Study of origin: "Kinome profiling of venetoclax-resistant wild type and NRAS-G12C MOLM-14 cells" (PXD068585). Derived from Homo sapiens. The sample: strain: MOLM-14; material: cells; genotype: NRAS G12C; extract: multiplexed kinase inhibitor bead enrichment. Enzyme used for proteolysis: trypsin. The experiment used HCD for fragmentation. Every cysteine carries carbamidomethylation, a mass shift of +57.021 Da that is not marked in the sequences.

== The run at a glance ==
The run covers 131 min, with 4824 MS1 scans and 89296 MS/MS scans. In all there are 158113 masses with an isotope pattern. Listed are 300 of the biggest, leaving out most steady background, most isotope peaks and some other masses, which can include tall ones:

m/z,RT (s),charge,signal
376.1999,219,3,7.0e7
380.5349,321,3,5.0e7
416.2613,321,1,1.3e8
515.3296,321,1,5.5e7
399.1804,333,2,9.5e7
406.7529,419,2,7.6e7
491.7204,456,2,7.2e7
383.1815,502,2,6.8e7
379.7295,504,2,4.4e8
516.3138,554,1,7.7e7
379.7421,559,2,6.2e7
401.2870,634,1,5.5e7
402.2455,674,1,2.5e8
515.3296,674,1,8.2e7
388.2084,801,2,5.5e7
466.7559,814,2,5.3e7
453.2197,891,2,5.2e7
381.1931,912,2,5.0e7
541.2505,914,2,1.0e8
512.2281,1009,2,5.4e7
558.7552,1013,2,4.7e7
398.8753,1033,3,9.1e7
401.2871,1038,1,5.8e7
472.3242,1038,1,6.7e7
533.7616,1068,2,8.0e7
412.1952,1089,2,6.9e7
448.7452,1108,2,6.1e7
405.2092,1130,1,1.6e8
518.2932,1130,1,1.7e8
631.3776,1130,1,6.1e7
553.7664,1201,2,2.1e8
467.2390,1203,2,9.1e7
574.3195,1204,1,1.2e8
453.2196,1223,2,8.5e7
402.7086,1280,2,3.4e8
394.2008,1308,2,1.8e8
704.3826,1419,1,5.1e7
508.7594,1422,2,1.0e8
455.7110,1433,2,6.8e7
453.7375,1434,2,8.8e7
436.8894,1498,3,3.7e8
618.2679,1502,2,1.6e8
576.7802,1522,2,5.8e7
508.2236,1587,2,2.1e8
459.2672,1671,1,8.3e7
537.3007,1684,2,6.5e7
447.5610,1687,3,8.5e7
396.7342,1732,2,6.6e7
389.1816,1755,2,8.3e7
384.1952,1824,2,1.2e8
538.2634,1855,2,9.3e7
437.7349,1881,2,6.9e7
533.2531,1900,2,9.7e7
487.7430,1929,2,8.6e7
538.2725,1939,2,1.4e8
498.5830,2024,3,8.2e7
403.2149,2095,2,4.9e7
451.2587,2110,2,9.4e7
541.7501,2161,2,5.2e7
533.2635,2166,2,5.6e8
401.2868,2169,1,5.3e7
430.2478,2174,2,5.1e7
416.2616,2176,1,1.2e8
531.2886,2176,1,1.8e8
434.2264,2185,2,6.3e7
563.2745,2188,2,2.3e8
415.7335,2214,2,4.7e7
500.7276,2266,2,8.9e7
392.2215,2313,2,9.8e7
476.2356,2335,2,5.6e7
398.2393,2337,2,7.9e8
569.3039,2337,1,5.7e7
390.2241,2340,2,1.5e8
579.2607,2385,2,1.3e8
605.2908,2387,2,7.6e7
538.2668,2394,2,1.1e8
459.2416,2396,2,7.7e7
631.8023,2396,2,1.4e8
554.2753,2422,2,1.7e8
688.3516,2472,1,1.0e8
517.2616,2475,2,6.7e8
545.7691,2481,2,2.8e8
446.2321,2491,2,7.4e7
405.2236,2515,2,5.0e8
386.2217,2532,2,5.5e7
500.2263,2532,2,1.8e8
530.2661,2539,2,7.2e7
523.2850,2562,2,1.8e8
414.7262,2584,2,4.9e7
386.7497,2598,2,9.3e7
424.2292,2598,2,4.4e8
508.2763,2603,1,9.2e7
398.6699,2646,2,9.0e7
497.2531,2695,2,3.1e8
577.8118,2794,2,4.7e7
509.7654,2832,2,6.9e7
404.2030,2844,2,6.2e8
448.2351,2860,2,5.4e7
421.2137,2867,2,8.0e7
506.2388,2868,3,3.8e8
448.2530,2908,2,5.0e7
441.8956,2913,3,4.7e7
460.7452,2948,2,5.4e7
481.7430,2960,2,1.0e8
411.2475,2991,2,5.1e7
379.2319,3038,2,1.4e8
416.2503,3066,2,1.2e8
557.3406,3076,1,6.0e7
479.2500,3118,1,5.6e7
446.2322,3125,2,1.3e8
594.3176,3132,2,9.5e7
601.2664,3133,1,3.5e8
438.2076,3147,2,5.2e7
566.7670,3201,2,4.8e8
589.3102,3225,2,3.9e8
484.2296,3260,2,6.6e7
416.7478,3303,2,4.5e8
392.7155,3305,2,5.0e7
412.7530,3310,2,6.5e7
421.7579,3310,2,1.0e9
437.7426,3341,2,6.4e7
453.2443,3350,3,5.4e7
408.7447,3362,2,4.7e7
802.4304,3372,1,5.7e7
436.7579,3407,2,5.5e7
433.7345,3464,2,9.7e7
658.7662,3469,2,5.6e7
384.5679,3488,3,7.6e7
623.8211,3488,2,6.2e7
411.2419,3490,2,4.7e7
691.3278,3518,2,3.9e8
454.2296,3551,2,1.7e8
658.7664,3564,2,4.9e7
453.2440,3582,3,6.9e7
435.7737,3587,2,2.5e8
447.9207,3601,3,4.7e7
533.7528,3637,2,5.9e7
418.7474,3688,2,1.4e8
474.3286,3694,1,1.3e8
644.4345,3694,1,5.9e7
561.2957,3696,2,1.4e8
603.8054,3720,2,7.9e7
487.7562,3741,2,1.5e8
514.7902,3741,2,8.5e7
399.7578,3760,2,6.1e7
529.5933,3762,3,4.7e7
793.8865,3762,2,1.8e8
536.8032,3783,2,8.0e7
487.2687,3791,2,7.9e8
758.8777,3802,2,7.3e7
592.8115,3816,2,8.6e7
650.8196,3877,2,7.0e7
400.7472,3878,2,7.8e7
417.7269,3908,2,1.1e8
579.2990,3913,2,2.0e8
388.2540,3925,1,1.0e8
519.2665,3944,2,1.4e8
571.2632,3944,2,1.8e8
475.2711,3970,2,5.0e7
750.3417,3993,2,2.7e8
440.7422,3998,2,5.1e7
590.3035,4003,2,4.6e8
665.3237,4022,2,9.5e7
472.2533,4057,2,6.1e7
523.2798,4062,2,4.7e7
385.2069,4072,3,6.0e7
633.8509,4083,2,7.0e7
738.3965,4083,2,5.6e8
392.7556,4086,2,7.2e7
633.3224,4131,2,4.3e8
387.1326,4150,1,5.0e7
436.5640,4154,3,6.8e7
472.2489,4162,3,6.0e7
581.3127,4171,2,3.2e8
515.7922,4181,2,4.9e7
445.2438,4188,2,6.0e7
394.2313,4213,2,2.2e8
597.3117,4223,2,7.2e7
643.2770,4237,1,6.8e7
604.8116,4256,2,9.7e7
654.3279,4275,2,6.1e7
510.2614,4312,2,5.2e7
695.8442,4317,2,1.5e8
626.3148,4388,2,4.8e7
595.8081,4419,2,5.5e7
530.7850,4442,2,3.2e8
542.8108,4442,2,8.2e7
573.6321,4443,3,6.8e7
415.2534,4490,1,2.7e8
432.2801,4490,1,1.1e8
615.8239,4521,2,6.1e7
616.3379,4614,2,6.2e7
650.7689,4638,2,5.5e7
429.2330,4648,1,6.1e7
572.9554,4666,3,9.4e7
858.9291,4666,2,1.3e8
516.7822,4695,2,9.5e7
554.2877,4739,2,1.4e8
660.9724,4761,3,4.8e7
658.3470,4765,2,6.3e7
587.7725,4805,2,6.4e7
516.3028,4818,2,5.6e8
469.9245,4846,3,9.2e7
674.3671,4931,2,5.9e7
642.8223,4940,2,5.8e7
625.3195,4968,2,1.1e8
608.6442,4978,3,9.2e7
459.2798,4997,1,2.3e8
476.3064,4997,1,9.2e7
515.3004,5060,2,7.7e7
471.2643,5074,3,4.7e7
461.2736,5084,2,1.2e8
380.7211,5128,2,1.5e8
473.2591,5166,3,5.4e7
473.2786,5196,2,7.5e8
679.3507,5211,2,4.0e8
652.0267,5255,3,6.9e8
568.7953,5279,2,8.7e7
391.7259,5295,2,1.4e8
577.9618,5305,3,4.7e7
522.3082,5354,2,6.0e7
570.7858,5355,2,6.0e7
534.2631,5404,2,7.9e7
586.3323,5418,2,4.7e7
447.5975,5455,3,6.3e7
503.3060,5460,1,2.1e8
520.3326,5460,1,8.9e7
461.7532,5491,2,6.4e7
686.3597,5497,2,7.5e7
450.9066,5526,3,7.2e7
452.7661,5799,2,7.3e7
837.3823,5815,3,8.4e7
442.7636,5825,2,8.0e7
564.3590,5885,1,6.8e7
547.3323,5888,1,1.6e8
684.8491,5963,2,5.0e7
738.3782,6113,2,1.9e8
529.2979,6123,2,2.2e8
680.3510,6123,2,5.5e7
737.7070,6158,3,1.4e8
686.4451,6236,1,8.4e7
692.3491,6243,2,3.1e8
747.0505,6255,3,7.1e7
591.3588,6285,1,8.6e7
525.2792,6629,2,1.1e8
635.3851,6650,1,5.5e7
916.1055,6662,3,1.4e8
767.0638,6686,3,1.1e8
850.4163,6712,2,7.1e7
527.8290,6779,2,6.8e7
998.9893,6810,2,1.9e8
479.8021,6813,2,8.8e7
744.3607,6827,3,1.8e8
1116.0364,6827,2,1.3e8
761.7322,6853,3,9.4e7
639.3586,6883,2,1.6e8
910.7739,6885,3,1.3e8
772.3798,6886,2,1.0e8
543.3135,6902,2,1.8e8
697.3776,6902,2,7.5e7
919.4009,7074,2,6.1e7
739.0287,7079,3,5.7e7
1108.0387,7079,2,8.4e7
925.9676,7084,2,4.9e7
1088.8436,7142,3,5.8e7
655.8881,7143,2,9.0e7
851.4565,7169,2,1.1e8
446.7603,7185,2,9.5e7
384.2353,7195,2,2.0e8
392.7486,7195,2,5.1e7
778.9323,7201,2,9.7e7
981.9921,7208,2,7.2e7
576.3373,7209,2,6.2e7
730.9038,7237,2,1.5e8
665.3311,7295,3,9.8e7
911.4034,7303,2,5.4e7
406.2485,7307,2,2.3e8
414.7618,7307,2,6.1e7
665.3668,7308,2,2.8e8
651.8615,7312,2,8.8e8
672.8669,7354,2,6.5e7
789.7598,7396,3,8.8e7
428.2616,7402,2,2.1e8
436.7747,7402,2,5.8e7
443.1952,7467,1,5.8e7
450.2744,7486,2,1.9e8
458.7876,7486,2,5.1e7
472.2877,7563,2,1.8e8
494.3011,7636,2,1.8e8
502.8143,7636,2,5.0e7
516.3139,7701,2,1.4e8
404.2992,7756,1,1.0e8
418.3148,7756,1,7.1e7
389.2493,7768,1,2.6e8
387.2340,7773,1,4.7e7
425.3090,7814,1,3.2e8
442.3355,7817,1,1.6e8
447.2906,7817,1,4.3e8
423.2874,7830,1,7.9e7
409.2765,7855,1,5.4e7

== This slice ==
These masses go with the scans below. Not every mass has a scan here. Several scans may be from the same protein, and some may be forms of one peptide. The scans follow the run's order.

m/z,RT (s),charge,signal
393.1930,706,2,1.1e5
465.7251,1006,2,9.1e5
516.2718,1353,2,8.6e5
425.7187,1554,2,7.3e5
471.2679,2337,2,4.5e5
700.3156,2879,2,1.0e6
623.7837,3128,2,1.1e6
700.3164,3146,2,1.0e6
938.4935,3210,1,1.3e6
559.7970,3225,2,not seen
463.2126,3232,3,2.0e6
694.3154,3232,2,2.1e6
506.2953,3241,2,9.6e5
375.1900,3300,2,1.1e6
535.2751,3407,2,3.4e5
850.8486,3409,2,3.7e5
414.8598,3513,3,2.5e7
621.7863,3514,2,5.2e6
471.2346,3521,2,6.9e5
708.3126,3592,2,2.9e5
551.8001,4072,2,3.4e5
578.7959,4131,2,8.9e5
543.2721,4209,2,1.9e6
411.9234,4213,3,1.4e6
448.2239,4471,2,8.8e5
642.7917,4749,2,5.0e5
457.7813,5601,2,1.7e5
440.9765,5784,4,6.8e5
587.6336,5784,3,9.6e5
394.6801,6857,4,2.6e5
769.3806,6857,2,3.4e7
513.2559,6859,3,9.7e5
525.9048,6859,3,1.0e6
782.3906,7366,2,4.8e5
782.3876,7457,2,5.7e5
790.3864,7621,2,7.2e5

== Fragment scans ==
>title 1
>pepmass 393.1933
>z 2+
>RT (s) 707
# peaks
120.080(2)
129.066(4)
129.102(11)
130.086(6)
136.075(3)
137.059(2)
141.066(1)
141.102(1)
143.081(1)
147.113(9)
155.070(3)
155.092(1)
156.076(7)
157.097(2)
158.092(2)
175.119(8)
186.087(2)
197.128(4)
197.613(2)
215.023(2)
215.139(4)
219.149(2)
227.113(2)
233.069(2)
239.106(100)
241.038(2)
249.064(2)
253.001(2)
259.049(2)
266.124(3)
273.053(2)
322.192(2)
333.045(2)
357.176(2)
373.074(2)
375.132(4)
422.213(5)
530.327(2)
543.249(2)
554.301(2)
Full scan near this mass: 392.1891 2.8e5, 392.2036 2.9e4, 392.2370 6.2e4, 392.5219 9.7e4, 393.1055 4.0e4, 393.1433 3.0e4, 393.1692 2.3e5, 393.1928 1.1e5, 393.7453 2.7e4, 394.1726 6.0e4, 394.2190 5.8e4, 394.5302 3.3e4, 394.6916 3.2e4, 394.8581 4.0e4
Fragment matches:
y1	156.08
y2	227.11
y6	543.25
a2	215.14
Plausible peptides:
  EISSAAAH: 0.45
  another sequence or form: 0.55

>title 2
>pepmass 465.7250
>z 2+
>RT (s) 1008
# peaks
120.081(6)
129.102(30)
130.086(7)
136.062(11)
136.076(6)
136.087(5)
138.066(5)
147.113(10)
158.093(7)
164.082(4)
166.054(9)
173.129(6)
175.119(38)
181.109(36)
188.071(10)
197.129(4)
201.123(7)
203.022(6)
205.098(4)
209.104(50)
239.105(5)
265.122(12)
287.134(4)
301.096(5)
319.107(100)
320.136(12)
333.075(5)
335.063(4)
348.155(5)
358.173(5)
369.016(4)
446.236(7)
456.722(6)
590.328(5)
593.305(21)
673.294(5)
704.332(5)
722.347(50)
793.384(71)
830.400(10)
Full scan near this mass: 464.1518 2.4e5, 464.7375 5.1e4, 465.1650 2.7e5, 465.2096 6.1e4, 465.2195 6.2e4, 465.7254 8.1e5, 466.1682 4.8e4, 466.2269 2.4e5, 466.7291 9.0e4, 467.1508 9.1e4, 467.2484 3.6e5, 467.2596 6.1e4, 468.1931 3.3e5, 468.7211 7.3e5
Fragment matches:
y1	175.12
y4	446.24
y5	593.31
y6	722.35
y7	793.38
b2	209.10
y1-NH3	158.09
y2-NH3	287.13
y3-NH3	358.17
y6-H2O	704.33
b3-H2O	320.14
a2	181.11
parent-H2O 2+	456.72
internal-AEF	348.16
imm F	120.08
Plausible peptides:
  HAEFAAER: 0.99

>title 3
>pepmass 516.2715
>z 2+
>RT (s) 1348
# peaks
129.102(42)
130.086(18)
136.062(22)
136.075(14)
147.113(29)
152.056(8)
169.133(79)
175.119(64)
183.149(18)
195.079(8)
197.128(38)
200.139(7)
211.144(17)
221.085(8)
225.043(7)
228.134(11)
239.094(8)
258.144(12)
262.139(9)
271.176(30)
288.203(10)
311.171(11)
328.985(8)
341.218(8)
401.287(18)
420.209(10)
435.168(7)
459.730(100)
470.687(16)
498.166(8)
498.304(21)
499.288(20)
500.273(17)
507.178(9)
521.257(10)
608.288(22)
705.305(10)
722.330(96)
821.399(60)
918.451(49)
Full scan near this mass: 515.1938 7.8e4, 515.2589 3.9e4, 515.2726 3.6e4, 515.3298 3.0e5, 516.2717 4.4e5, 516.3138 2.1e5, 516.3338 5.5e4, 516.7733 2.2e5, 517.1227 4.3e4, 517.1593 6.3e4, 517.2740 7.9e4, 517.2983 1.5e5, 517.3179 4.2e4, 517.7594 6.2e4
Fragment matches:
y1	147.11
y2	262.14
y4	420.21
y5	521.26
y6	608.29
y7	722.33
y8	821.40
y9	918.45
y9 2+	459.73
b2	211.14
y1-H2O	129.10
y1-NH3	130.09
y7-NH3	705.31
a2	183.15
internal-PV-CO	169.13
internal-PV	197.13
internal-PVN	311.17
Plausible peptides:
  IPVNSTGTDK: 0.99

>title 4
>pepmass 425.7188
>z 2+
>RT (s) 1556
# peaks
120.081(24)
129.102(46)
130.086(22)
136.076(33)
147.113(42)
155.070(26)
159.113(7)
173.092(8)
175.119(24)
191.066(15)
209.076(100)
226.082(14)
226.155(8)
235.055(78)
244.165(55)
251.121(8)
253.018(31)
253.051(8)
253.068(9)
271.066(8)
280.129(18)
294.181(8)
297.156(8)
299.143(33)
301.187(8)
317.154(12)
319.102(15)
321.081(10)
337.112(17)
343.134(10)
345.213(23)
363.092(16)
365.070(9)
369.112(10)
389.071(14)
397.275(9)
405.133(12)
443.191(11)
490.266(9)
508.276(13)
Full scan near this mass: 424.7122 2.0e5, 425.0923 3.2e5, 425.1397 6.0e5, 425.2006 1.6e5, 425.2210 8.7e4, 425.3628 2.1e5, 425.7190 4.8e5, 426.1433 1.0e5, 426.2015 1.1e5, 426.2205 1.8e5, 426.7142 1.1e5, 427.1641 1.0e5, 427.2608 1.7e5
Fragment matches:
y1	147.11
y2	244.17
y3	345.21
y4	508.28
y1-H2O	129.10
y1-NH3	130.09
y2-H2O	226.16
y4-H2O	490.27
b2-H2O	226.08
imm Y	136.08
Plausible peptides:
  ENVYTPK: 0.98

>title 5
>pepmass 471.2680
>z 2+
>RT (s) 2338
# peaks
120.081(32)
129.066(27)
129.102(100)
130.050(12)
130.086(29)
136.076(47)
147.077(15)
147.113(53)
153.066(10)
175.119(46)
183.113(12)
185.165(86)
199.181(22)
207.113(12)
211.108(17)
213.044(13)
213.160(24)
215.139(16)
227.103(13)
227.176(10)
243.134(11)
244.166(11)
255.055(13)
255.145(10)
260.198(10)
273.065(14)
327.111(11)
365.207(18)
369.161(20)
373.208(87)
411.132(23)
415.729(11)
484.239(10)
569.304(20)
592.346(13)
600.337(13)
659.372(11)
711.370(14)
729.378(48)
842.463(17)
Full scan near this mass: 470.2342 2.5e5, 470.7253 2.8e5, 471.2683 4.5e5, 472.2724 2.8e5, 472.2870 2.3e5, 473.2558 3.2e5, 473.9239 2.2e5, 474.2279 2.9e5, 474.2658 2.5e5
Fragment matches:
y1	147.11
y3	373.21
y5	600.34
y6	729.38
y7	842.46
b2	213.16
y1-H2O	129.10
y1-NH3	130.09
y4-NH3	484.24
y6-H2O	711.37
a2	185.17
Plausible peptides:
  VLEVQPEK: 0.99

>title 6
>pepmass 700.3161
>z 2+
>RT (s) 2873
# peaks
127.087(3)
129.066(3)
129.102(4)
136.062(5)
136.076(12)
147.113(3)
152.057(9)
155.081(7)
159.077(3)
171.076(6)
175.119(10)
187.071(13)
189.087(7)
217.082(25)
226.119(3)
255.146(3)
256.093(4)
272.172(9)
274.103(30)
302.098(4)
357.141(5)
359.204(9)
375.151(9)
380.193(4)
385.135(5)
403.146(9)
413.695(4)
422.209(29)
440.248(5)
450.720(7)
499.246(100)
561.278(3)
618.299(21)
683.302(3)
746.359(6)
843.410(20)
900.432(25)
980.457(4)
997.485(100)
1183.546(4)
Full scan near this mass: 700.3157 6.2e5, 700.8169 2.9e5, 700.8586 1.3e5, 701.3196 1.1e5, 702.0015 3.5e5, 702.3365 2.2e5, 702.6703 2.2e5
Fragment matches:
y1	175.12
y2	272.17
y3	359.20
y4	561.28
y5	618.30
y6	746.36
y7	843.41
y7 2+	422.21
y8	900.43
y8 2+	450.72
y9	997.49
y9 2+	499.25
y11	1183.55
b2	217.08
b3	274.10
b4	403.15
y2-NH3	255.15
y7-NH3 2+	413.70
y9-NH3	980.46
b3-H2O	256.09
b4-H2O	385.14
a2	189.09
a4	375.15
internal-PG-CO	127.09
internal-PG	155.08
internal-GE-CO	159.08
internal-GE	187.07
internal-PQ	226.12
internal-DGE	302.10
internal-PGPQ	380.19
Plausible peptides:
  TDGEPGPQGW[Oxidation]SPR: 0.90

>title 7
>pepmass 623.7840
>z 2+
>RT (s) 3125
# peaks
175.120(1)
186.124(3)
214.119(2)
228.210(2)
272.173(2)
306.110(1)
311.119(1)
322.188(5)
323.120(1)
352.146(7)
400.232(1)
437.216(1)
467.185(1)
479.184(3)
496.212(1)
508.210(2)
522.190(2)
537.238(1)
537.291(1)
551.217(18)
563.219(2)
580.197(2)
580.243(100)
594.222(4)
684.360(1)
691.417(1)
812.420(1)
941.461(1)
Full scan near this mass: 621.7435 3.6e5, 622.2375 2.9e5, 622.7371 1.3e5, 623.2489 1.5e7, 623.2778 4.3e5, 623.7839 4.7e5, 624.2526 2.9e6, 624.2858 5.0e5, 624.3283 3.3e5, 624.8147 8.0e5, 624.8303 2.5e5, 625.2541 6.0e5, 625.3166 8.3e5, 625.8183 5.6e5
Fragment matches:
y1	175.12
y2	272.17
y3	400.23
y4	537.29
y5	684.36
y6	812.42
y7	941.46
b2	306.11
Plausible peptides:
  DW[Trp->Kynurenin]EQFHQPR: 0.40
  another sequence or form: 0.60

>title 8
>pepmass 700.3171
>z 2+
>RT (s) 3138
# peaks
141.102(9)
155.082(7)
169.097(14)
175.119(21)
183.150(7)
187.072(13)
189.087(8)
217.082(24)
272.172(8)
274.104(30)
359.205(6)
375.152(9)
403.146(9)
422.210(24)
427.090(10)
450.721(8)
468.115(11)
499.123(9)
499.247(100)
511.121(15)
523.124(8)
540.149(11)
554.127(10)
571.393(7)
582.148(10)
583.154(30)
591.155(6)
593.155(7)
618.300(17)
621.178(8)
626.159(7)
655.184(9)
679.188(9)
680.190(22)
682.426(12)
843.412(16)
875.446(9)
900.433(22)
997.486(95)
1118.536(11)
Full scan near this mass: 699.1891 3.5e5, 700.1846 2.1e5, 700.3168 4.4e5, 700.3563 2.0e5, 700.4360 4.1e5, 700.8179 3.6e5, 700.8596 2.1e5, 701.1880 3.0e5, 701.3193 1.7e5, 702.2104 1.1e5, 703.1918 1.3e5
Same precursor as scan 6, but 4 min later. Shared peaks include scan 6's y3, y5, y7, y7 2+, y8, y8 2+, y9 and y9 2+.
Fragment matches:
y1	175.12
y2	272.17
y3	359.21
y5	618.30
y7	843.41
y7 2+	422.21
y8	900.43
y8 2+	450.72
y9	997.49
y9 2+	499.25
b2	217.08
b3	274.10
b4	403.15
a2	189.09
a4	375.15
internal-PG	155.08
internal-GE	187.07
Plausible peptides:
  TDGEPGPQGW[Oxidation]SPR: 0.75
  another sequence or form: 0.25

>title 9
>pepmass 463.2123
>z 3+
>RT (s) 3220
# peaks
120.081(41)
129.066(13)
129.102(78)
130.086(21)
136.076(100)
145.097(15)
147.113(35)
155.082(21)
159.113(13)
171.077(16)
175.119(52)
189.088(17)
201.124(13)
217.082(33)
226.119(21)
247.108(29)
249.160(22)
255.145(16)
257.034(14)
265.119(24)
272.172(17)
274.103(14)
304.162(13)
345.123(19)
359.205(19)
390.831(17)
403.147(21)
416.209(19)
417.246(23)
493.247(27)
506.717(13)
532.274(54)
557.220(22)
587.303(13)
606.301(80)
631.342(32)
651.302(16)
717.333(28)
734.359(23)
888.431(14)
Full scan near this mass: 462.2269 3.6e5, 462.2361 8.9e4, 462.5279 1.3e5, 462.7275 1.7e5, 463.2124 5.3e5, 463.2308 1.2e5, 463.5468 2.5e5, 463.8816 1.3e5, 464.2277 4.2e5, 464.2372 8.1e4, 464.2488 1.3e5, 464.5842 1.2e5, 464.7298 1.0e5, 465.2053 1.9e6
Compared with scan 6, this peptide measures about 12.00 Da lighter. The peaks in common include scan 6's b2, b3, b4, y1, y2 and y3. Moved by the same mass, divided by the ion's charge: that scan's y5 to 606.30, y6 to 734.36, y7 2+ to 416.21, y8 to 888.43, y9 2+ to 493.25.
Fragment matches:
y1	175.12
y2	272.17
y3	359.21
y5	606.30
y6	734.36
y7 2+	416.21
y8	888.43
y9 2+	493.25
b2	217.08
b3	274.10
b4	403.15
b6	557.22
y2-NH3	255.15
y6-NH3	717.33
a2	189.09
Plausible peptides:
  TDGEPGPQGW[Trp->Kynurenin]SPR: 0.90

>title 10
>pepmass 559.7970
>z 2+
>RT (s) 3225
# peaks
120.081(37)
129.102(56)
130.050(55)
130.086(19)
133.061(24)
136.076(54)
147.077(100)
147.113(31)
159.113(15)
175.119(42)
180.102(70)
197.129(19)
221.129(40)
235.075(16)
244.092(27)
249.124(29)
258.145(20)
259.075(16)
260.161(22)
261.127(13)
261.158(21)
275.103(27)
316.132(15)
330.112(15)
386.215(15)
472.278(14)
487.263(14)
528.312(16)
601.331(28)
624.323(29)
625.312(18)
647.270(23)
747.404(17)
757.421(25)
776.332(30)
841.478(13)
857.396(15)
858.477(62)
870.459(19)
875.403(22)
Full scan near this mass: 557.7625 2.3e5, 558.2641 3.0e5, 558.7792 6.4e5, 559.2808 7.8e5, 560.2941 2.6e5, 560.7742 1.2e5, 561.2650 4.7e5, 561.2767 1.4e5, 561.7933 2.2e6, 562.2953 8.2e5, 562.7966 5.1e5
Fragment matches:
y1	175.12
y5	601.33
y7	757.42
y8	858.48
b2	261.13
b2-CH4SO	197.13
Plausible peptides:
  LM[Oxidation]TGVISPER: 0.90

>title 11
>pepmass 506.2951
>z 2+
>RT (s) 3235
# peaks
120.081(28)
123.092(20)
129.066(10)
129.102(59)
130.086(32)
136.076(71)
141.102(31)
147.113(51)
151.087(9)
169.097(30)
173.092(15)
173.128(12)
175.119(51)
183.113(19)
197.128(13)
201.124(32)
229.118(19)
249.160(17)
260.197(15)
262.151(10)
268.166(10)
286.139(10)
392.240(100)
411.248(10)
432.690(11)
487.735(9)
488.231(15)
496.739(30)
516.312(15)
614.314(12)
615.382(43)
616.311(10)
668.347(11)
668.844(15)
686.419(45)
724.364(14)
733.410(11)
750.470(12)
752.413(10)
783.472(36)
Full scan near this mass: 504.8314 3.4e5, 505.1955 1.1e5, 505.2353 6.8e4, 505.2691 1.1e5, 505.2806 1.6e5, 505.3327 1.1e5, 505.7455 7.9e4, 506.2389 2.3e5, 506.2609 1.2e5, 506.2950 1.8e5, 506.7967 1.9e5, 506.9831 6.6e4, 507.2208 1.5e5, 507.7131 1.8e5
Fragment matches:
y1	147.11
y2	260.20
y4	516.31
y5	615.38
y6	686.42
y7	783.47
y7 2+	392.24
b2	229.12
y1-H2O	129.10
y1-NH3	130.09
a2	201.12
internal-PAV	268.17
Plausible peptides:
  LDPAVQQLK: 0.99

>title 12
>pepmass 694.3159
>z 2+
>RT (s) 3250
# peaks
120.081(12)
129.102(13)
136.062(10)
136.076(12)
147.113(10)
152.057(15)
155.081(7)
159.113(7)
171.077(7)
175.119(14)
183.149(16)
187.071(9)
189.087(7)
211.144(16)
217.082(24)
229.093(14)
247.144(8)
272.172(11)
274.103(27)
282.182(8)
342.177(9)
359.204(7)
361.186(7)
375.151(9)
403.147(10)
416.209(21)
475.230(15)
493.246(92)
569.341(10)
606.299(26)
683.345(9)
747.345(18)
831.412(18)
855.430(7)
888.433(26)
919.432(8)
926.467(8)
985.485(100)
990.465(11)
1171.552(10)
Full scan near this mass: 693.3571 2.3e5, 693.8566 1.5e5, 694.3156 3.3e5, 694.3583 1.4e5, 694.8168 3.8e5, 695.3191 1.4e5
The same neutral mass as scan 9, in a different charge state. Recurring here: that scan's b4, y1, y2, y3, y5, y7 2+, y8 and y9 2+.
Fragment matches:
y1	175.12
y2	272.17
y3	359.20
y5	606.30
y7	831.41
y7 2+	416.21
y8	888.43
y9	985.49
y9 2+	493.25
y11	1171.55
b2	217.08
b3	274.10
b4	403.15
y3-NH3	342.18
a2	189.09
a4	375.15
internal-PG	155.08
internal-GE	187.07
Plausible peptides:
  TDGEPGPQGW[Trp->Kynurenin]SPR: 0.90

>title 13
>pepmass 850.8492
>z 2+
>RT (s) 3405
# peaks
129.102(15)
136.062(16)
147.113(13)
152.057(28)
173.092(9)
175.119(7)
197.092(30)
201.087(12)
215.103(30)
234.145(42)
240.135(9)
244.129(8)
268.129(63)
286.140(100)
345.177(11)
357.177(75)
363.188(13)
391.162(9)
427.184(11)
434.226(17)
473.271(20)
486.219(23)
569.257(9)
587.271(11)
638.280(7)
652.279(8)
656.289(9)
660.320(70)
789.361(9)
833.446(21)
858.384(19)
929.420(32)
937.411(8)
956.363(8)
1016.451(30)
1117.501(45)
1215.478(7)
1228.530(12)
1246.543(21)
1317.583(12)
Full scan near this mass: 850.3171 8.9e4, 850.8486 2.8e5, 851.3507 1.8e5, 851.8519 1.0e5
Fragment matches: none made
Plausible peptides: unknown

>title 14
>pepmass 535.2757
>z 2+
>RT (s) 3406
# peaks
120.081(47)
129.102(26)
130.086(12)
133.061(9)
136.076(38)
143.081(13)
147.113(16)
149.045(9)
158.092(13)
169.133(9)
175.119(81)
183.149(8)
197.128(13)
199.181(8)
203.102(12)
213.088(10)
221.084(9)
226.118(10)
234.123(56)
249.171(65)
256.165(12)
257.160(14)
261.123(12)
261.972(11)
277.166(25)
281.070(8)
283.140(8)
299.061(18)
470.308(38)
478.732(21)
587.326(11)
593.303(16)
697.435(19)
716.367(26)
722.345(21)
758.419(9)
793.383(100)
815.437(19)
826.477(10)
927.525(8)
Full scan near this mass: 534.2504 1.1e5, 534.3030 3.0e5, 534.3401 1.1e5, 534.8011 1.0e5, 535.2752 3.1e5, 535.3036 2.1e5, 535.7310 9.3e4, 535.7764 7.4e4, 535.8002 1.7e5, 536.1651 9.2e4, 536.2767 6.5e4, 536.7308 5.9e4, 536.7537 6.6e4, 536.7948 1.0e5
Against scan 2, this peptide measures about 139.10 Da heavier. Shared peaks include that scan's y1, y5, y6 and y7.
Fragment matches:
y1	175.12
y5	593.30
y6	722.35
y7	793.38
b2	277.17
y1-NH3	158.09
a2	249.17
internal-AA	143.08
imm F	120.08
Plausible peptides:
  [Delta:H(2)C(2)]-LHAEFAAER: 0.55
  another sequence or form: 0.45

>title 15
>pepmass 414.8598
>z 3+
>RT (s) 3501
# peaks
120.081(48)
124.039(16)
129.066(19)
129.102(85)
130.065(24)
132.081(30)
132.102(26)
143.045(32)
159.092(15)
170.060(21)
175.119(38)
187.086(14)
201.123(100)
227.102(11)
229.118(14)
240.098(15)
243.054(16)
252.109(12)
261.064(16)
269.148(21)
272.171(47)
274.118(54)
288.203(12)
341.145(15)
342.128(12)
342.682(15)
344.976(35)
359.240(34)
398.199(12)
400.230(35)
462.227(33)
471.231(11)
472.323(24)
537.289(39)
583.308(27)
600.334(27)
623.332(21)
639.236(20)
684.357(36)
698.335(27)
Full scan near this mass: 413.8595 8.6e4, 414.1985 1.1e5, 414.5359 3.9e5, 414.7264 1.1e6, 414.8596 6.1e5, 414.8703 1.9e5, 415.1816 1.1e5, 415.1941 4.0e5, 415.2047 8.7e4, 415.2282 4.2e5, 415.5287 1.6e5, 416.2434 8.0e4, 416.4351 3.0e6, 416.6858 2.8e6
Fragment matches:
y1	175.12
y2	272.17
y3	400.23
y4	537.29
y4 2+	269.15
y5	684.36
y5 2+	342.68
y7 2+	471.23
y6-NH3 2+	398.20
y7-H2O 2+	462.23
a2	274.12
imm F	120.08
imm W	159.09
Plausible peptides:
  DWEQFHQPR: 0.99

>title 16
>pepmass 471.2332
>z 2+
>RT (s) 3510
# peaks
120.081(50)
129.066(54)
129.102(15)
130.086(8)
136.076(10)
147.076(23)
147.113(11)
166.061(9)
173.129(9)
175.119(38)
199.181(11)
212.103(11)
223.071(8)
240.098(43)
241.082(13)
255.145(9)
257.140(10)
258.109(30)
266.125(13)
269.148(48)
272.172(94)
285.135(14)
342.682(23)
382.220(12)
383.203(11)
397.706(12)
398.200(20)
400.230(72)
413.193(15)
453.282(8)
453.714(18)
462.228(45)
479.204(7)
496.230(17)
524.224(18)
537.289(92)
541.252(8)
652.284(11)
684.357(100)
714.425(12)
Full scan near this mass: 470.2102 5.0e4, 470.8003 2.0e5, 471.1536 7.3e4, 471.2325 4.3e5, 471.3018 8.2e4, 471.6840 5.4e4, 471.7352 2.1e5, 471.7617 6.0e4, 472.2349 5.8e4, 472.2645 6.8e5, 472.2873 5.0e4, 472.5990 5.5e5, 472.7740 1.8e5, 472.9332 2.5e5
Against scan 15, the neutral mass is about 301.11 Da lighter. Recurring here: scan 15's y1, y2, y3, y4, y4 2+, y5 and y5 2+.
Fragment matches:
y1	175.12
y2	272.17
y3	400.23
y4	537.29
y4 2+	269.15
y5	684.36
y5 2+	342.68
b2	258.11
y2-NH3	255.15
y3-H2O	382.22
y3-NH3	383.20
y6-NH3 2+	398.20
b2-H2O	240.10
b2-NH3	241.08
b4-H2O	524.22
b5-H2O	652.28
parent-H2O 2+	462.23
internal-FH-CO	257.14
internal-HQ	266.13
internal-FH	285.14
internal-QFH	413.19
internal-QFHQ	541.25
imm F	120.08
Plausible peptides:
  EQFHQPR: 0.99

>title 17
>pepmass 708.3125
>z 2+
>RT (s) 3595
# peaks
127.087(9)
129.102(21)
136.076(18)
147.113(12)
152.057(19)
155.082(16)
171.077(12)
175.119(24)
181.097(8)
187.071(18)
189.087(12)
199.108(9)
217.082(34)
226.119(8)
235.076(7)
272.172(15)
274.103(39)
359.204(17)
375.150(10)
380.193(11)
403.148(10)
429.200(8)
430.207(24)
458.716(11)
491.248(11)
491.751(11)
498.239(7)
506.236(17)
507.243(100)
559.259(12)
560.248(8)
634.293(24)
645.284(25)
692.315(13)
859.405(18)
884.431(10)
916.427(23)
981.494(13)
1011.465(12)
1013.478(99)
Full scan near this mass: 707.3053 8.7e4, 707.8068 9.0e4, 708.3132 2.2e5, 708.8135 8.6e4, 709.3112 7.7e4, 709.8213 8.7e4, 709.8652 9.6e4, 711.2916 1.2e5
Against scan 6, this peptide measures about 15.99 Da heavier. Shared peaks include that scan's b2, b3, b4, y1, y2 and y3. Moved by the same mass, divided by the ion's charge: scan 6's y5 to 634.29, y7 to 859.41, y7 2+ to 430.21, y8 to 916.43, y8 2+ to 458.72.
Fragment matches:
y1	175.12
y2	272.17
y3	359.20
y5	634.29
y7	859.41
y7 2+	430.21
y8	916.43
y8 2+	458.72
y9	1013.48
y9 2+	507.24
b2	217.08
b3	274.10
b4	403.15
y4-H2O	559.26
y4-NH3	560.25
y9-H2O 2+	498.24
a2	189.09
a4	375.15
internal-PG-CO	127.09
internal-PG	155.08
internal-GE	187.07
internal-PQ	226.12
internal-PGPQ	380.19
Plausible peptides:
  TDGEPGPQGW[Dioxidation]SPR: 0.90

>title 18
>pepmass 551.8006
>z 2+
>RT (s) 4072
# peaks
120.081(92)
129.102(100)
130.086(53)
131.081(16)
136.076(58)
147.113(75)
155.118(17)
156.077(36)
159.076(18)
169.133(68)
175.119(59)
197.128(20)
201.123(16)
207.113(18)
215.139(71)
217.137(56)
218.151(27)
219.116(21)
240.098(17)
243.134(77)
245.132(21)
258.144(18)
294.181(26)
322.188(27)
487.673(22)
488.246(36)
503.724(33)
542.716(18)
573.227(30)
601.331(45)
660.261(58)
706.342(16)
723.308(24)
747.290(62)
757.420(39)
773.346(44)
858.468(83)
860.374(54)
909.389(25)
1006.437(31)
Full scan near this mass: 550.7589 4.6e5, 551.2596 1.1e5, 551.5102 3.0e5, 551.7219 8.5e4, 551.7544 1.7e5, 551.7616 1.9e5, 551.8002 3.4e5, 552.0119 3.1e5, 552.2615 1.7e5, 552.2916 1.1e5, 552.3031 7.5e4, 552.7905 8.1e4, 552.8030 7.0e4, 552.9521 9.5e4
Compared with scan 10, the neutral mass is about 15.99 Da lighter. Shared peaks include scan 10's y1, y5, y7 and y8. Moved by the same mass: scan 10's b2 to 245.13.
Fragment matches:
y1	175.12
y4	488.25
y5	601.33
y7	757.42
y8	858.47
b2	245.13
a2	217.14
internal-TGV	258.14
Plausible peptides:
  LMTGVISPER: 0.99

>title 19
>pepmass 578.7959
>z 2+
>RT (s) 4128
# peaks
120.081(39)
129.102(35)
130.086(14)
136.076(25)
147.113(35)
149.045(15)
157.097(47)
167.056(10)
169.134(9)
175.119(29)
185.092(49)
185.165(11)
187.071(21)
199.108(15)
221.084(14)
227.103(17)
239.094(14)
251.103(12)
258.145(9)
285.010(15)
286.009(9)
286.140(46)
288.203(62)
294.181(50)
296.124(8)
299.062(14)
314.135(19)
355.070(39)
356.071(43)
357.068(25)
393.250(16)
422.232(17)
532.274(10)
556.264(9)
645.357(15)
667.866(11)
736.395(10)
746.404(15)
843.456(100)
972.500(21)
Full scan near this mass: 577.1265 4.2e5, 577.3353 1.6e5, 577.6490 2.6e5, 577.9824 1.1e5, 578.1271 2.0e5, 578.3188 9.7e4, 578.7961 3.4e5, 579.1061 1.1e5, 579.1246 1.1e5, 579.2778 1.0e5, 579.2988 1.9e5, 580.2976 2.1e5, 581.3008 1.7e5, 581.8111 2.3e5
Fragment matches:
y1	175.12
y2	288.20
y4	532.27
y5	645.36
y6	746.40
y7	843.46
y7 2+	422.23
y8	972.50
b2	185.09
b3	314.14
b3-H2O	296.12
a2	157.10
a3	286.14
internal-PT	199.11
internal-PE	227.10
internal-PTLED	556.26
Plausible peptides:
  SPEPTLEDIR: 0.99

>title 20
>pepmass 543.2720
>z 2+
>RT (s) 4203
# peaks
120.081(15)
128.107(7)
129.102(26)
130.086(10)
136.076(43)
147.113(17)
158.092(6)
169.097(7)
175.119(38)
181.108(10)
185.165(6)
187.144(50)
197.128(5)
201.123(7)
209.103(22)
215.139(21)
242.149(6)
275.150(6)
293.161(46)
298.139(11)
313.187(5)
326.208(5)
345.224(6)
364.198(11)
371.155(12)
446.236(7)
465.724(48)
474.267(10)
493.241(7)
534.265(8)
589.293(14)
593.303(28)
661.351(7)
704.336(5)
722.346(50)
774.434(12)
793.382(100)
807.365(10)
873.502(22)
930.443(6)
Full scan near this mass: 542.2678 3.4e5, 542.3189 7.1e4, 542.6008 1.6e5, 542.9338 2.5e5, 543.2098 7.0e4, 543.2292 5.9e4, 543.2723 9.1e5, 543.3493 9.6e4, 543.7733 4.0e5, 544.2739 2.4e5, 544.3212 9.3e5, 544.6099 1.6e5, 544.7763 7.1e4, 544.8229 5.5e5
Relative to scan 2, the neutral mass is about 155.09 Da heavier. Recurring here: scan 2's y1, y4, y5, y6 and y7. Moved by the same mass: that scan's b2 to 364.20 (b3 here).
Fragment matches:
y1	175.12
y4	446.24
y5	593.30
y6	722.35
y7	793.38
y8	930.44
y8 2+	465.72
b2	293.16
b3	364.20
b4	493.24
y1-NH3	158.09
y6-H2O	704.34
b2-H2O	275.15
a1	128.11
parent-H2O 2+	534.27
internal-HA-CO	181.11
internal-HA	209.10
imm F	120.08
Plausible peptides:
  [Acetyl]-LHAEFAAER: 0.90

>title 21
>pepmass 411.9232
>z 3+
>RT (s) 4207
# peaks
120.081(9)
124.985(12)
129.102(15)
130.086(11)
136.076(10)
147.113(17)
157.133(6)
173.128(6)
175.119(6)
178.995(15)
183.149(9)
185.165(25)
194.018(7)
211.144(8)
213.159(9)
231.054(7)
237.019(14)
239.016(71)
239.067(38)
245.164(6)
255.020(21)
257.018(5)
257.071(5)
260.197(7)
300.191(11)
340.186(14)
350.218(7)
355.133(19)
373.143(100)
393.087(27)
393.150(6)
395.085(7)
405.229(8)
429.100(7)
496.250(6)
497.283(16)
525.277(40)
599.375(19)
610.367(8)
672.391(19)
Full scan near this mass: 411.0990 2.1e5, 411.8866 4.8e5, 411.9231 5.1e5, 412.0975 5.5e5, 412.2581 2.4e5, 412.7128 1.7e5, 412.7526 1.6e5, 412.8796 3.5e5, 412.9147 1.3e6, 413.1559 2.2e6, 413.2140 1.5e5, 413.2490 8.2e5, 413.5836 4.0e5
Fragment matches:
y1	147.11
y6	672.39
y7 2+	405.23
b2	213.16
y1-H2O	129.10
y1-NH3	130.09
a2	185.17
Plausible peptides:
  LVIVHPEVTVK: 0.90

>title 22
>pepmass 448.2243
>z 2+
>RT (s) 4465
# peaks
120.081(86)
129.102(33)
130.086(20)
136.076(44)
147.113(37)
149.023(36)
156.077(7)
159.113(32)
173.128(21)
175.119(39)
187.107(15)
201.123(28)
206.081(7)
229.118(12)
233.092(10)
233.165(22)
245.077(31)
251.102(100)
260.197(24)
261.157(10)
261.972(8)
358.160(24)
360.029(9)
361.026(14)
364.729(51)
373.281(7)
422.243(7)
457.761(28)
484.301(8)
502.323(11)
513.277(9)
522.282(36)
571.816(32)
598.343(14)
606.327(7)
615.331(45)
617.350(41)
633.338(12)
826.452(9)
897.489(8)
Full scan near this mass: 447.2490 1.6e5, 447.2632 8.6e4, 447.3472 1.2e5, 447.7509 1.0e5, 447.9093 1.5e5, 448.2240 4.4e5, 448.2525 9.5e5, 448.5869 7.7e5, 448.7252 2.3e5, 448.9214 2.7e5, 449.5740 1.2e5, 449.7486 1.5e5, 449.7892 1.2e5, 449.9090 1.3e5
Fragment matches:
y1	147.11
y2	260.20
y3	373.28
y4	502.32
y5	617.35
y1-H2O	129.10
y1-NH3	130.09
a2	251.10
internal-DEL	358.16
imm Y	136.08
Plausible peptides:
  DYDELLK: 0.99

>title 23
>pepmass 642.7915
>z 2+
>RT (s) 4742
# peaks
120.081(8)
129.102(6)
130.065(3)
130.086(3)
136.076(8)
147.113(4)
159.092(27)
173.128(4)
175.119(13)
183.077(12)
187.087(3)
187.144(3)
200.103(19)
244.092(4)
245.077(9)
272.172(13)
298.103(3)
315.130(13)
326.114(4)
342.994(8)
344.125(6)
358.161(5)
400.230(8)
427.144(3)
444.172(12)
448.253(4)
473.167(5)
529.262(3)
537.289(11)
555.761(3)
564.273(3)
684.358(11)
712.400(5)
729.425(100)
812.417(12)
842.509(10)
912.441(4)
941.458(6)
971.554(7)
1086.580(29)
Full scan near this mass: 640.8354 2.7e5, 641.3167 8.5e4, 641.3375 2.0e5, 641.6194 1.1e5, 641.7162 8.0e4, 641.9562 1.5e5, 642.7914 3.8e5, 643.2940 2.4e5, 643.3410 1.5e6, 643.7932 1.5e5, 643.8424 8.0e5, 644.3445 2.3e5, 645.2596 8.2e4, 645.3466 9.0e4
Compared with scan 15, this peptide measures about 42.01 Da heavier. Recurring here: scan 15's y1, y2, y3, y4 and y5.
Fragment matches:
y1	175.12
y2	272.17
y3	400.23
y4	537.29
y5	684.36
y6	812.42
y7	941.46
y8 2+	564.27
b2	344.13
b3	473.17
y8-NH3 2+	555.76
b2-H2O	326.11
imm F	120.08
imm W	159.09
Plausible peptides:
  [Acetyl]-DWEQFHQPR: 0.85
  another sequence or form: 0.15

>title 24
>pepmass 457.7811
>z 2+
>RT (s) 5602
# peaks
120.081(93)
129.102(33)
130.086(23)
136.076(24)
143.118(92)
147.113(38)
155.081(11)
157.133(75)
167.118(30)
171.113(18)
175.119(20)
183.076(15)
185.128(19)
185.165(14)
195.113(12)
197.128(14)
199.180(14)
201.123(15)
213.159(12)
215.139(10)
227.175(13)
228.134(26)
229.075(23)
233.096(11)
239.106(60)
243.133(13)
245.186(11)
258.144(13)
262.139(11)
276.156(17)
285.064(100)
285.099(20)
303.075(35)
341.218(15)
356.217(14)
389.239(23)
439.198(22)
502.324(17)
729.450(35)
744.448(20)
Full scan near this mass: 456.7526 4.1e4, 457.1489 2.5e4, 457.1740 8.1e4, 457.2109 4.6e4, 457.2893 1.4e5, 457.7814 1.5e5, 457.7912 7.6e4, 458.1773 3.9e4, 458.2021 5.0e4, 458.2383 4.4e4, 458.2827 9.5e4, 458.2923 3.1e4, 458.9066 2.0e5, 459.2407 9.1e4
Fragment matches:
y1	147.11
y2	276.16
y3	389.24
y4	502.32
y6	744.45
b2	171.11
y1-H2O	129.10
y1-NH3	130.09
y2-H2O	258.14
a2	143.12
internal-IEI	356.22
Plausible peptides:
  GIEILLEK: 0.70
  another sequence or form: 0.30

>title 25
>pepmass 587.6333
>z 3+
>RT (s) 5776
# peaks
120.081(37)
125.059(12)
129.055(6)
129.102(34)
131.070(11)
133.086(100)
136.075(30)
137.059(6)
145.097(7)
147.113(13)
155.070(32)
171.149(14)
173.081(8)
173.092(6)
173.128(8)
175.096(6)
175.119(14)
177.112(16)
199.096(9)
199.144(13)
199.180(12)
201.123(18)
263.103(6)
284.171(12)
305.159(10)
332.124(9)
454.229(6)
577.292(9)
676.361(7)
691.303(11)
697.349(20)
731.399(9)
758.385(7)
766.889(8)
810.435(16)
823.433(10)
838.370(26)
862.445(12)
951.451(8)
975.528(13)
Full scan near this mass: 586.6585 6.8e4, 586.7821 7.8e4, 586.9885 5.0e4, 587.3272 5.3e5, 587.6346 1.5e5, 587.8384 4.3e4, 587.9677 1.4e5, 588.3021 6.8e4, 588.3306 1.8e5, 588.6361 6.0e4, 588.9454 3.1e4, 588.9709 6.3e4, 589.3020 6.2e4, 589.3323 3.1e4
Fragment matches:
y1	147.11
y2	284.17
y5	691.30
y6	838.37
y7	951.45
y12 2+	766.89
y13 2+	823.43
b6	697.35
b7	810.44
y1-H2O	129.10
a2	201.12
internal-PENL	454.23
imm F	120.08
imm Y	136.08
Plausible peptides:
  DLKPENLLFDEYHK: 0.99

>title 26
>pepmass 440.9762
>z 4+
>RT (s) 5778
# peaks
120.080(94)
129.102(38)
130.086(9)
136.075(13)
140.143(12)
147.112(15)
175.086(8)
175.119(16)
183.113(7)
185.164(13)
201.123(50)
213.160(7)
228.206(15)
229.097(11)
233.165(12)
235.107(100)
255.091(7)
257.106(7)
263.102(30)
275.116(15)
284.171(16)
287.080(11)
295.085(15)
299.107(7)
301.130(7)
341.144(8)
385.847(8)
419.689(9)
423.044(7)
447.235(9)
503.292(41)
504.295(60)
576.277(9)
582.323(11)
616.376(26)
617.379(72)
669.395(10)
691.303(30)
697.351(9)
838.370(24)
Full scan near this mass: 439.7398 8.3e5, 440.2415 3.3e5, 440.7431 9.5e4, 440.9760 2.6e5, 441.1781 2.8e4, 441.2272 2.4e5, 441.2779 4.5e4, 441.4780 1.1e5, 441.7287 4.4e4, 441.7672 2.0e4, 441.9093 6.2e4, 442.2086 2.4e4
Same neutral mass as scan 25, in a different charge state and at about the same time. Recurring here: that scan's b6, y1, y2, y5 and y6.
Fragment matches:
y1	147.11
y2	284.17
y3	447.24
y4	576.28
y5	691.30
y6	838.37
y6 2+	419.69
b6	697.35
y1-H2O	129.10
y1-NH3	130.09
a2	201.12
internal-PEN	341.14
imm F	120.08
imm Y	136.08
Plausible peptides:
  DLKPENLLFDEYHK: 0.99

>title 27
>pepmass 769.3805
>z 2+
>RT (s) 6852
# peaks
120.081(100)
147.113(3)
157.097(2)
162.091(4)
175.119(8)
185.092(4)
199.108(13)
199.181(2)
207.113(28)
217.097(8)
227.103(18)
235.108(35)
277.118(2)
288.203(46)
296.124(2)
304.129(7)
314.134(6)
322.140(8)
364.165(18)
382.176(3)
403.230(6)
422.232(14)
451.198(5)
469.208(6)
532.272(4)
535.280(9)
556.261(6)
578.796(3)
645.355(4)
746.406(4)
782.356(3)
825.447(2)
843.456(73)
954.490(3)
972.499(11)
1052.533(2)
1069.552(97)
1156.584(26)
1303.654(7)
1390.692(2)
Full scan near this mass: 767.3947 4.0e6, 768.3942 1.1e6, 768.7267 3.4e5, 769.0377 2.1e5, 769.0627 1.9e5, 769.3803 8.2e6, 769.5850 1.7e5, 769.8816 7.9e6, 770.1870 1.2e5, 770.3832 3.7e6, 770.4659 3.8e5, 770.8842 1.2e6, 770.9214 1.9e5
Compared with scan 19, the neutral mass is about 381.17 Da heavier. Recurring here: scan 19's y1, y2, y4, y5, y6, y7, y7 2+ and y8.
Fragment matches:
y1	175.12
y2	288.20
y3	403.23
y4	532.27
y5	645.36
y6	746.41
y7	843.46
y7 2+	422.23
y8	972.50
y9	1069.55
y9 2+	535.28
y10	1156.58
y10 2+	578.80
y11	1303.65
y12	1390.69
b2	235.11
b3	382.18
b4	469.21
y7-H2O	825.45
y8-H2O	954.49
y9-NH3	1052.53
b2-H2O	217.10
b3-H2O	364.17
b4-H2O	451.20
a2	207.11
internal-SP-CO	157.10
internal-SP	185.09
internal-PT	199.11
internal-PE	227.10
internal-SPE-H2O	296.12
internal-SFS-H2O	304.13
internal-SPE	314.13
internal-SFS	322.14
internal-PTLED	556.26
imm F	120.08
Plausible peptides:
  FSFSPEPTLEDIR: 0.99

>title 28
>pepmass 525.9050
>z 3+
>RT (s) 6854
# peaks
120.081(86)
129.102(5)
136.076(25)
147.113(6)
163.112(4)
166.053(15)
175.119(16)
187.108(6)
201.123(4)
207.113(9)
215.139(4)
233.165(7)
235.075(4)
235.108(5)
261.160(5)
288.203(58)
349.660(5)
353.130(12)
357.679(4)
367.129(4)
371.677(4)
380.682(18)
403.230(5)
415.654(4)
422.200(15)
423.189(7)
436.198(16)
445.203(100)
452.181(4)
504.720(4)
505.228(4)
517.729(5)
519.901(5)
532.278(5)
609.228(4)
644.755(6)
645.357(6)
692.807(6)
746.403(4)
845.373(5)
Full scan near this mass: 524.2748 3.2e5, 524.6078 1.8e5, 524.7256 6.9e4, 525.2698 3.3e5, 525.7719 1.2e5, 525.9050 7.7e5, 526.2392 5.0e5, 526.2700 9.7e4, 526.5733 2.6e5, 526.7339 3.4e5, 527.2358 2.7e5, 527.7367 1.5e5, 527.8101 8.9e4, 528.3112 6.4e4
Against scan 27, this peptide measures about 37.95 Da heavier. Shared peaks include scan 27's b2, y1, y2, y3, y4, y5 and y6.
Fragment matches:
y1	175.12
y2	288.20
y3	403.23
y4	532.28
y5	645.36
y6	746.40
b2	235.11
a2	207.11
parent-H2O 3+	519.90
imm F	120.08
Plausible peptides:
  FSFSPEPTLEDIR + a calcium ion in place of two protons (+37.947 Da) (site open): 0.90

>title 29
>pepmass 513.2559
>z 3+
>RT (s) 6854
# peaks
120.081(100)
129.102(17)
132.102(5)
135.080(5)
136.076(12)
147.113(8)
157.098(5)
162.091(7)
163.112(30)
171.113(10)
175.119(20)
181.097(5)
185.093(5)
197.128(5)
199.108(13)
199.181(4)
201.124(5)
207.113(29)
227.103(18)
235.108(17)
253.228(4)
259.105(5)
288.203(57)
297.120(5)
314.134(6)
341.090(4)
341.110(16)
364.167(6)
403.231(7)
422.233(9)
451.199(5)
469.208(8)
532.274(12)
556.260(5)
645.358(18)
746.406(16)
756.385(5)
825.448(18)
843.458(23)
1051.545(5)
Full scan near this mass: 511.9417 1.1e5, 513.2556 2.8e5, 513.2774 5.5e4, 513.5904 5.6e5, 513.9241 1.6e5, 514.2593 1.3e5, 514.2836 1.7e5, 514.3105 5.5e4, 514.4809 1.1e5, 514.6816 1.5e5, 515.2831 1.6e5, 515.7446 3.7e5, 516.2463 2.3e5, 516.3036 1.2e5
The same neutral mass as scan 27, in a different charge state and at about the same time. Shared peaks include that scan's y1, y2, y3, y4, y5, y6, y7 and y7 2+.
Fragment matches:
y1	175.12
y2	288.20
y3	403.23
y4	532.27
y5	645.36
y6	746.41
y7	843.46
y7 2+	422.23
b2	235.11
b4	469.21
y7-H2O	825.45
y9-H2O	1051.55
b3-H2O	364.17
b4-H2O	451.20
a2	207.11
internal-SP-CO	157.10
internal-PT-CO	171.11
internal-PT-H2O	181.10
internal-SP	185.09
internal-PT	199.11
internal-PE	227.10
internal-SPE	314.13
internal-PTLED	556.26
imm F	120.08
Plausible peptides:
  FSFSPEPTLEDIR: 0.99

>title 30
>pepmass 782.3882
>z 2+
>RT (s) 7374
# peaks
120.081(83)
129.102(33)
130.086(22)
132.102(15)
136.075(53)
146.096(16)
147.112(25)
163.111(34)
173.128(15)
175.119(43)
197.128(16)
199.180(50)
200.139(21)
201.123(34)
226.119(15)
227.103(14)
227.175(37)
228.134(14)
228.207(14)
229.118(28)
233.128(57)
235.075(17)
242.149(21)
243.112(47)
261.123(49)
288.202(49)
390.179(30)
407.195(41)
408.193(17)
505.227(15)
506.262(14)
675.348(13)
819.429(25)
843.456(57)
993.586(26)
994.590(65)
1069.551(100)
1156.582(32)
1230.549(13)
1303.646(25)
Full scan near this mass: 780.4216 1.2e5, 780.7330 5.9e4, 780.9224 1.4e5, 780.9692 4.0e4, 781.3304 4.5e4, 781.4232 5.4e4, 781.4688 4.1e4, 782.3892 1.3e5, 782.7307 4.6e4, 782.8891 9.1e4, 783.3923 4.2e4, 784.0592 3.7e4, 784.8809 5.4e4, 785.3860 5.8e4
Against scan 27, this peptide measures about 26.02 Da heavier. The peaks in common include scan 27's y1, y2, y7, y9, y10 and y11. Moved by the same mass: that scan's b2 to 261.12, b3 to 408.19.
Fragment matches:
y1	175.12
y2	288.20
y7	843.46
y9	1069.55
y10	1156.58
y11	1303.65
b2	261.12
b3	408.19
b2-H2O	243.11
b3-H2O	390.18
a1	146.10
a2	233.13
internal-DI-CO	201.12
internal-PE	227.10
internal-DI	229.12
imm F	120.08
Plausible peptides:
  [Delta:H(2)C(2)]-FSFSPEPTLEDIR: 0.80
  another sequence or form: 0.20

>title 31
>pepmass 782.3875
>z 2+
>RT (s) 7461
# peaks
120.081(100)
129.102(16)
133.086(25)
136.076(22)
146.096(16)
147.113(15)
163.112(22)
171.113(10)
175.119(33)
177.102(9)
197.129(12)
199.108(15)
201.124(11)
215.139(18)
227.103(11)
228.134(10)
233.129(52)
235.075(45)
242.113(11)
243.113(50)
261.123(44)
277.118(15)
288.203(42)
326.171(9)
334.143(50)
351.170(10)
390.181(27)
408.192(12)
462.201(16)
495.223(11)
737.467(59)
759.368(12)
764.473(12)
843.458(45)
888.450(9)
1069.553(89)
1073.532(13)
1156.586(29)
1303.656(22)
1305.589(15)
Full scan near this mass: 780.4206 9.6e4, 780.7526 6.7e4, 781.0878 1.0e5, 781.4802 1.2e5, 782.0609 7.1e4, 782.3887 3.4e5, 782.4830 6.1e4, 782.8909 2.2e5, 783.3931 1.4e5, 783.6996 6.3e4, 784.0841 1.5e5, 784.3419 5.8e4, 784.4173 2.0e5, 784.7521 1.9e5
Relative to scan 27, this peptide measures about 26.01 Da heavier. Recurring here: that scan's y1, y2, y7, y9, y10 and y11. Shifted by that mass: scan 27's b2 to 261.12, b3 to 408.19, b4 to 495.22.
Fragment matches:
y1	175.12
y2	288.20
y7	843.46
y9	1069.55
y10	1156.59
y11	1303.66
b2	261.12
b3	408.19
b4	495.22
b2-H2O	243.11
b3-H2O	390.18
a1	146.10
a2	233.13
internal-PT-CO	171.11
internal-TL-H2O	197.13
internal-PT	199.11
internal-TL	215.14
internal-PE	227.10
imm F	120.08
Plausible peptides:
  [Delta:H(2)C(2)]-FSFSPEPTLEDIR: 0.80
  another sequence or form: 0.20

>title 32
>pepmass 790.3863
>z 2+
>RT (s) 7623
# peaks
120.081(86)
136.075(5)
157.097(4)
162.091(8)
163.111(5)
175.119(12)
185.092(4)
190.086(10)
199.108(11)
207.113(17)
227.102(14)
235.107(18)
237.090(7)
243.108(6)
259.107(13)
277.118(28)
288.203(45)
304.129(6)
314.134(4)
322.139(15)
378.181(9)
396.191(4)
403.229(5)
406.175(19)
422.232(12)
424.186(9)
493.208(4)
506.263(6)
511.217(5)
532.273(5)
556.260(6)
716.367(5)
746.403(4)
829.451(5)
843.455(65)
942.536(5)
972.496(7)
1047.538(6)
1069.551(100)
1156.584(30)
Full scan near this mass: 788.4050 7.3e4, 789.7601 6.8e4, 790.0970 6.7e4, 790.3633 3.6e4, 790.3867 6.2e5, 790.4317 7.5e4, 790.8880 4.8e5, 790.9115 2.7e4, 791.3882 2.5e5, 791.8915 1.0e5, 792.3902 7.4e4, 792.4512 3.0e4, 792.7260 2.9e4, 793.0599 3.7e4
Against scan 27, this peptide measures about 42.01 Da heavier. The peaks in common include that scan's y3, y4, y6, y7, y7 2+, y8, y9 and y10. Moved by the same mass: that scan's b2 to 277.12, b3 to 424.19, b4 to 511.22.
Fragment matches:
y1	175.12
y2	288.20
y3	403.23
y4	532.27
y6	746.40
y7	843.46
y7 2+	422.23
y8	972.50
y9	1069.55
y10	1156.58
b1	190.09
b2	277.12
b3	424.19
b4	511.22
b2-H2O	259.11
b3-H2O	406.18
b4-H2O	493.21
a1	162.09
a3	396.19
internal-SP-CO	157.10
internal-SP	185.09
internal-PT	199.11
internal-SF-CO	207.11
internal-PE	227.10
internal-SF	235.11
internal-SFS-H2O	304.13
internal-SPE	314.13
internal-SFS	322.14
internal-PTLED	556.26
imm F	120.08
Plausible peptides:
  [Acetyl]-FSFSPEPTLEDIR: 0.85
  another sequence or form: 0.15

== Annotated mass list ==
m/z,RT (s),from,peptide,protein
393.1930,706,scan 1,EISSAAAH (only a guess),"GEMIN4, if the peptide is right"
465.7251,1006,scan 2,HAEFAAER,DCTPP1
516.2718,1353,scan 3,IPVNSTGTDK,MELK
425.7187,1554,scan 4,ENVYTPK,MELK
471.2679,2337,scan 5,VLEVQPEK,PUM3
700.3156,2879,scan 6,TDGEPGPQGW[Oxidation]SPR,DCTPP1
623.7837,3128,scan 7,DW[Trp->Kynurenin]EQFHQPR (only a guess),"DCTPP1, if the peptide is right"
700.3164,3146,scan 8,TDGEPGPQGW[Oxidation]SPR (uncertain),"DCTPP1, if the peptide is right"
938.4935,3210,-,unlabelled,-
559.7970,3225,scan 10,LM[Oxidation]TGVISPER,MELK
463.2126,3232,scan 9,TDGEPGPQGW[Trp->Kynurenin]SPR,DCTPP1
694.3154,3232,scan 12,TDGEPGPQGW[Trp->Kynurenin]SPR,DCTPP1
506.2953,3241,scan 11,LDPAVQQLK,"KRT80 (or a close relative), a contaminant"
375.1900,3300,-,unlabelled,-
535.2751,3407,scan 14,[Delta:H(2)C(2)]-LHAEFAAER (uncertain),"DCTPP1, if the peptide is right"
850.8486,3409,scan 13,unlabelled,-
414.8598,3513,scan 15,DWEQFHQPR,DCTPP1
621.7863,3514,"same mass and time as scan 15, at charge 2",DWEQFHQPR,DCTPP1
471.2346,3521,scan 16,EQFHQPR,DCTPP1
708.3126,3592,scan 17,TDGEPGPQGW[Dioxidation]SPR,DCTPP1
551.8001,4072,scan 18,LMTGVISPER,MELK
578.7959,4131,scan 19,SPEPTLEDIR,DCTPP1
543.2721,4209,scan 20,[Acetyl]-LHAEFAAER,DCTPP1
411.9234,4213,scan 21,LVIVHPEVTVK,GEMIN4
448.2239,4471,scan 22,DYDELLK,MELK
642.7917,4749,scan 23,[Acetyl]-DWEQFHQPR,DCTPP1
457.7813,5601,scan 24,GIEILLEK (uncertain),"PUM3, if the peptide is right"
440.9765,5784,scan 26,DLKPENLLFDEYHK,MELK
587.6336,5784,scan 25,DLKPENLLFDEYHK,MELK
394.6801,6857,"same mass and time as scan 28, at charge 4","FSFSPEPTLEDIR plus a calcium ion in place of two protons (+37.947 Da), site not determined",DCTPP1
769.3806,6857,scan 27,FSFSPEPTLEDIR,DCTPP1
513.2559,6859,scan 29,FSFSPEPTLEDIR,DCTPP1
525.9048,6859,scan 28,FSFSPEPTLEDIR + a calcium ion in place of two protons (+37.947 Da) (site open),DCTPP1
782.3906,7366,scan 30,[Delta:H(2)C(2)]-FSFSPEPTLEDIR (uncertain),"DCTPP1, if the peptide is right"
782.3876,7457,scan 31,[Delta:H(2)C(2)]-FSFSPEPTLEDIR (uncertain),"DCTPP1, if the peptide is right"
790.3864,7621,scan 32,[Acetyl]-FSFSPEPTLEDIR,DCTPP1

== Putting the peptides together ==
- Scans 2, 6, 9, 12, 15, 16, 17, 19, 20, 23, 27, 28, 29 and 32: 7 peptides of dCTP pyrophosphatase 1 (DCTPP1, Q9H773). These scans cover residues 23-35, 37-54 and 75-87 of its 170 residues. Scans 7, 8, 14, 30 and 31 may belong here too.
- Scans 3, 4, 10, 18, 22, 25 and 26: 5 peptides of Maternal embryonic leucine zipper kinase (MELK, Q14680). These scans cover residues 3-9, 132-145, 424-430 and 482-501 of its 651 residues.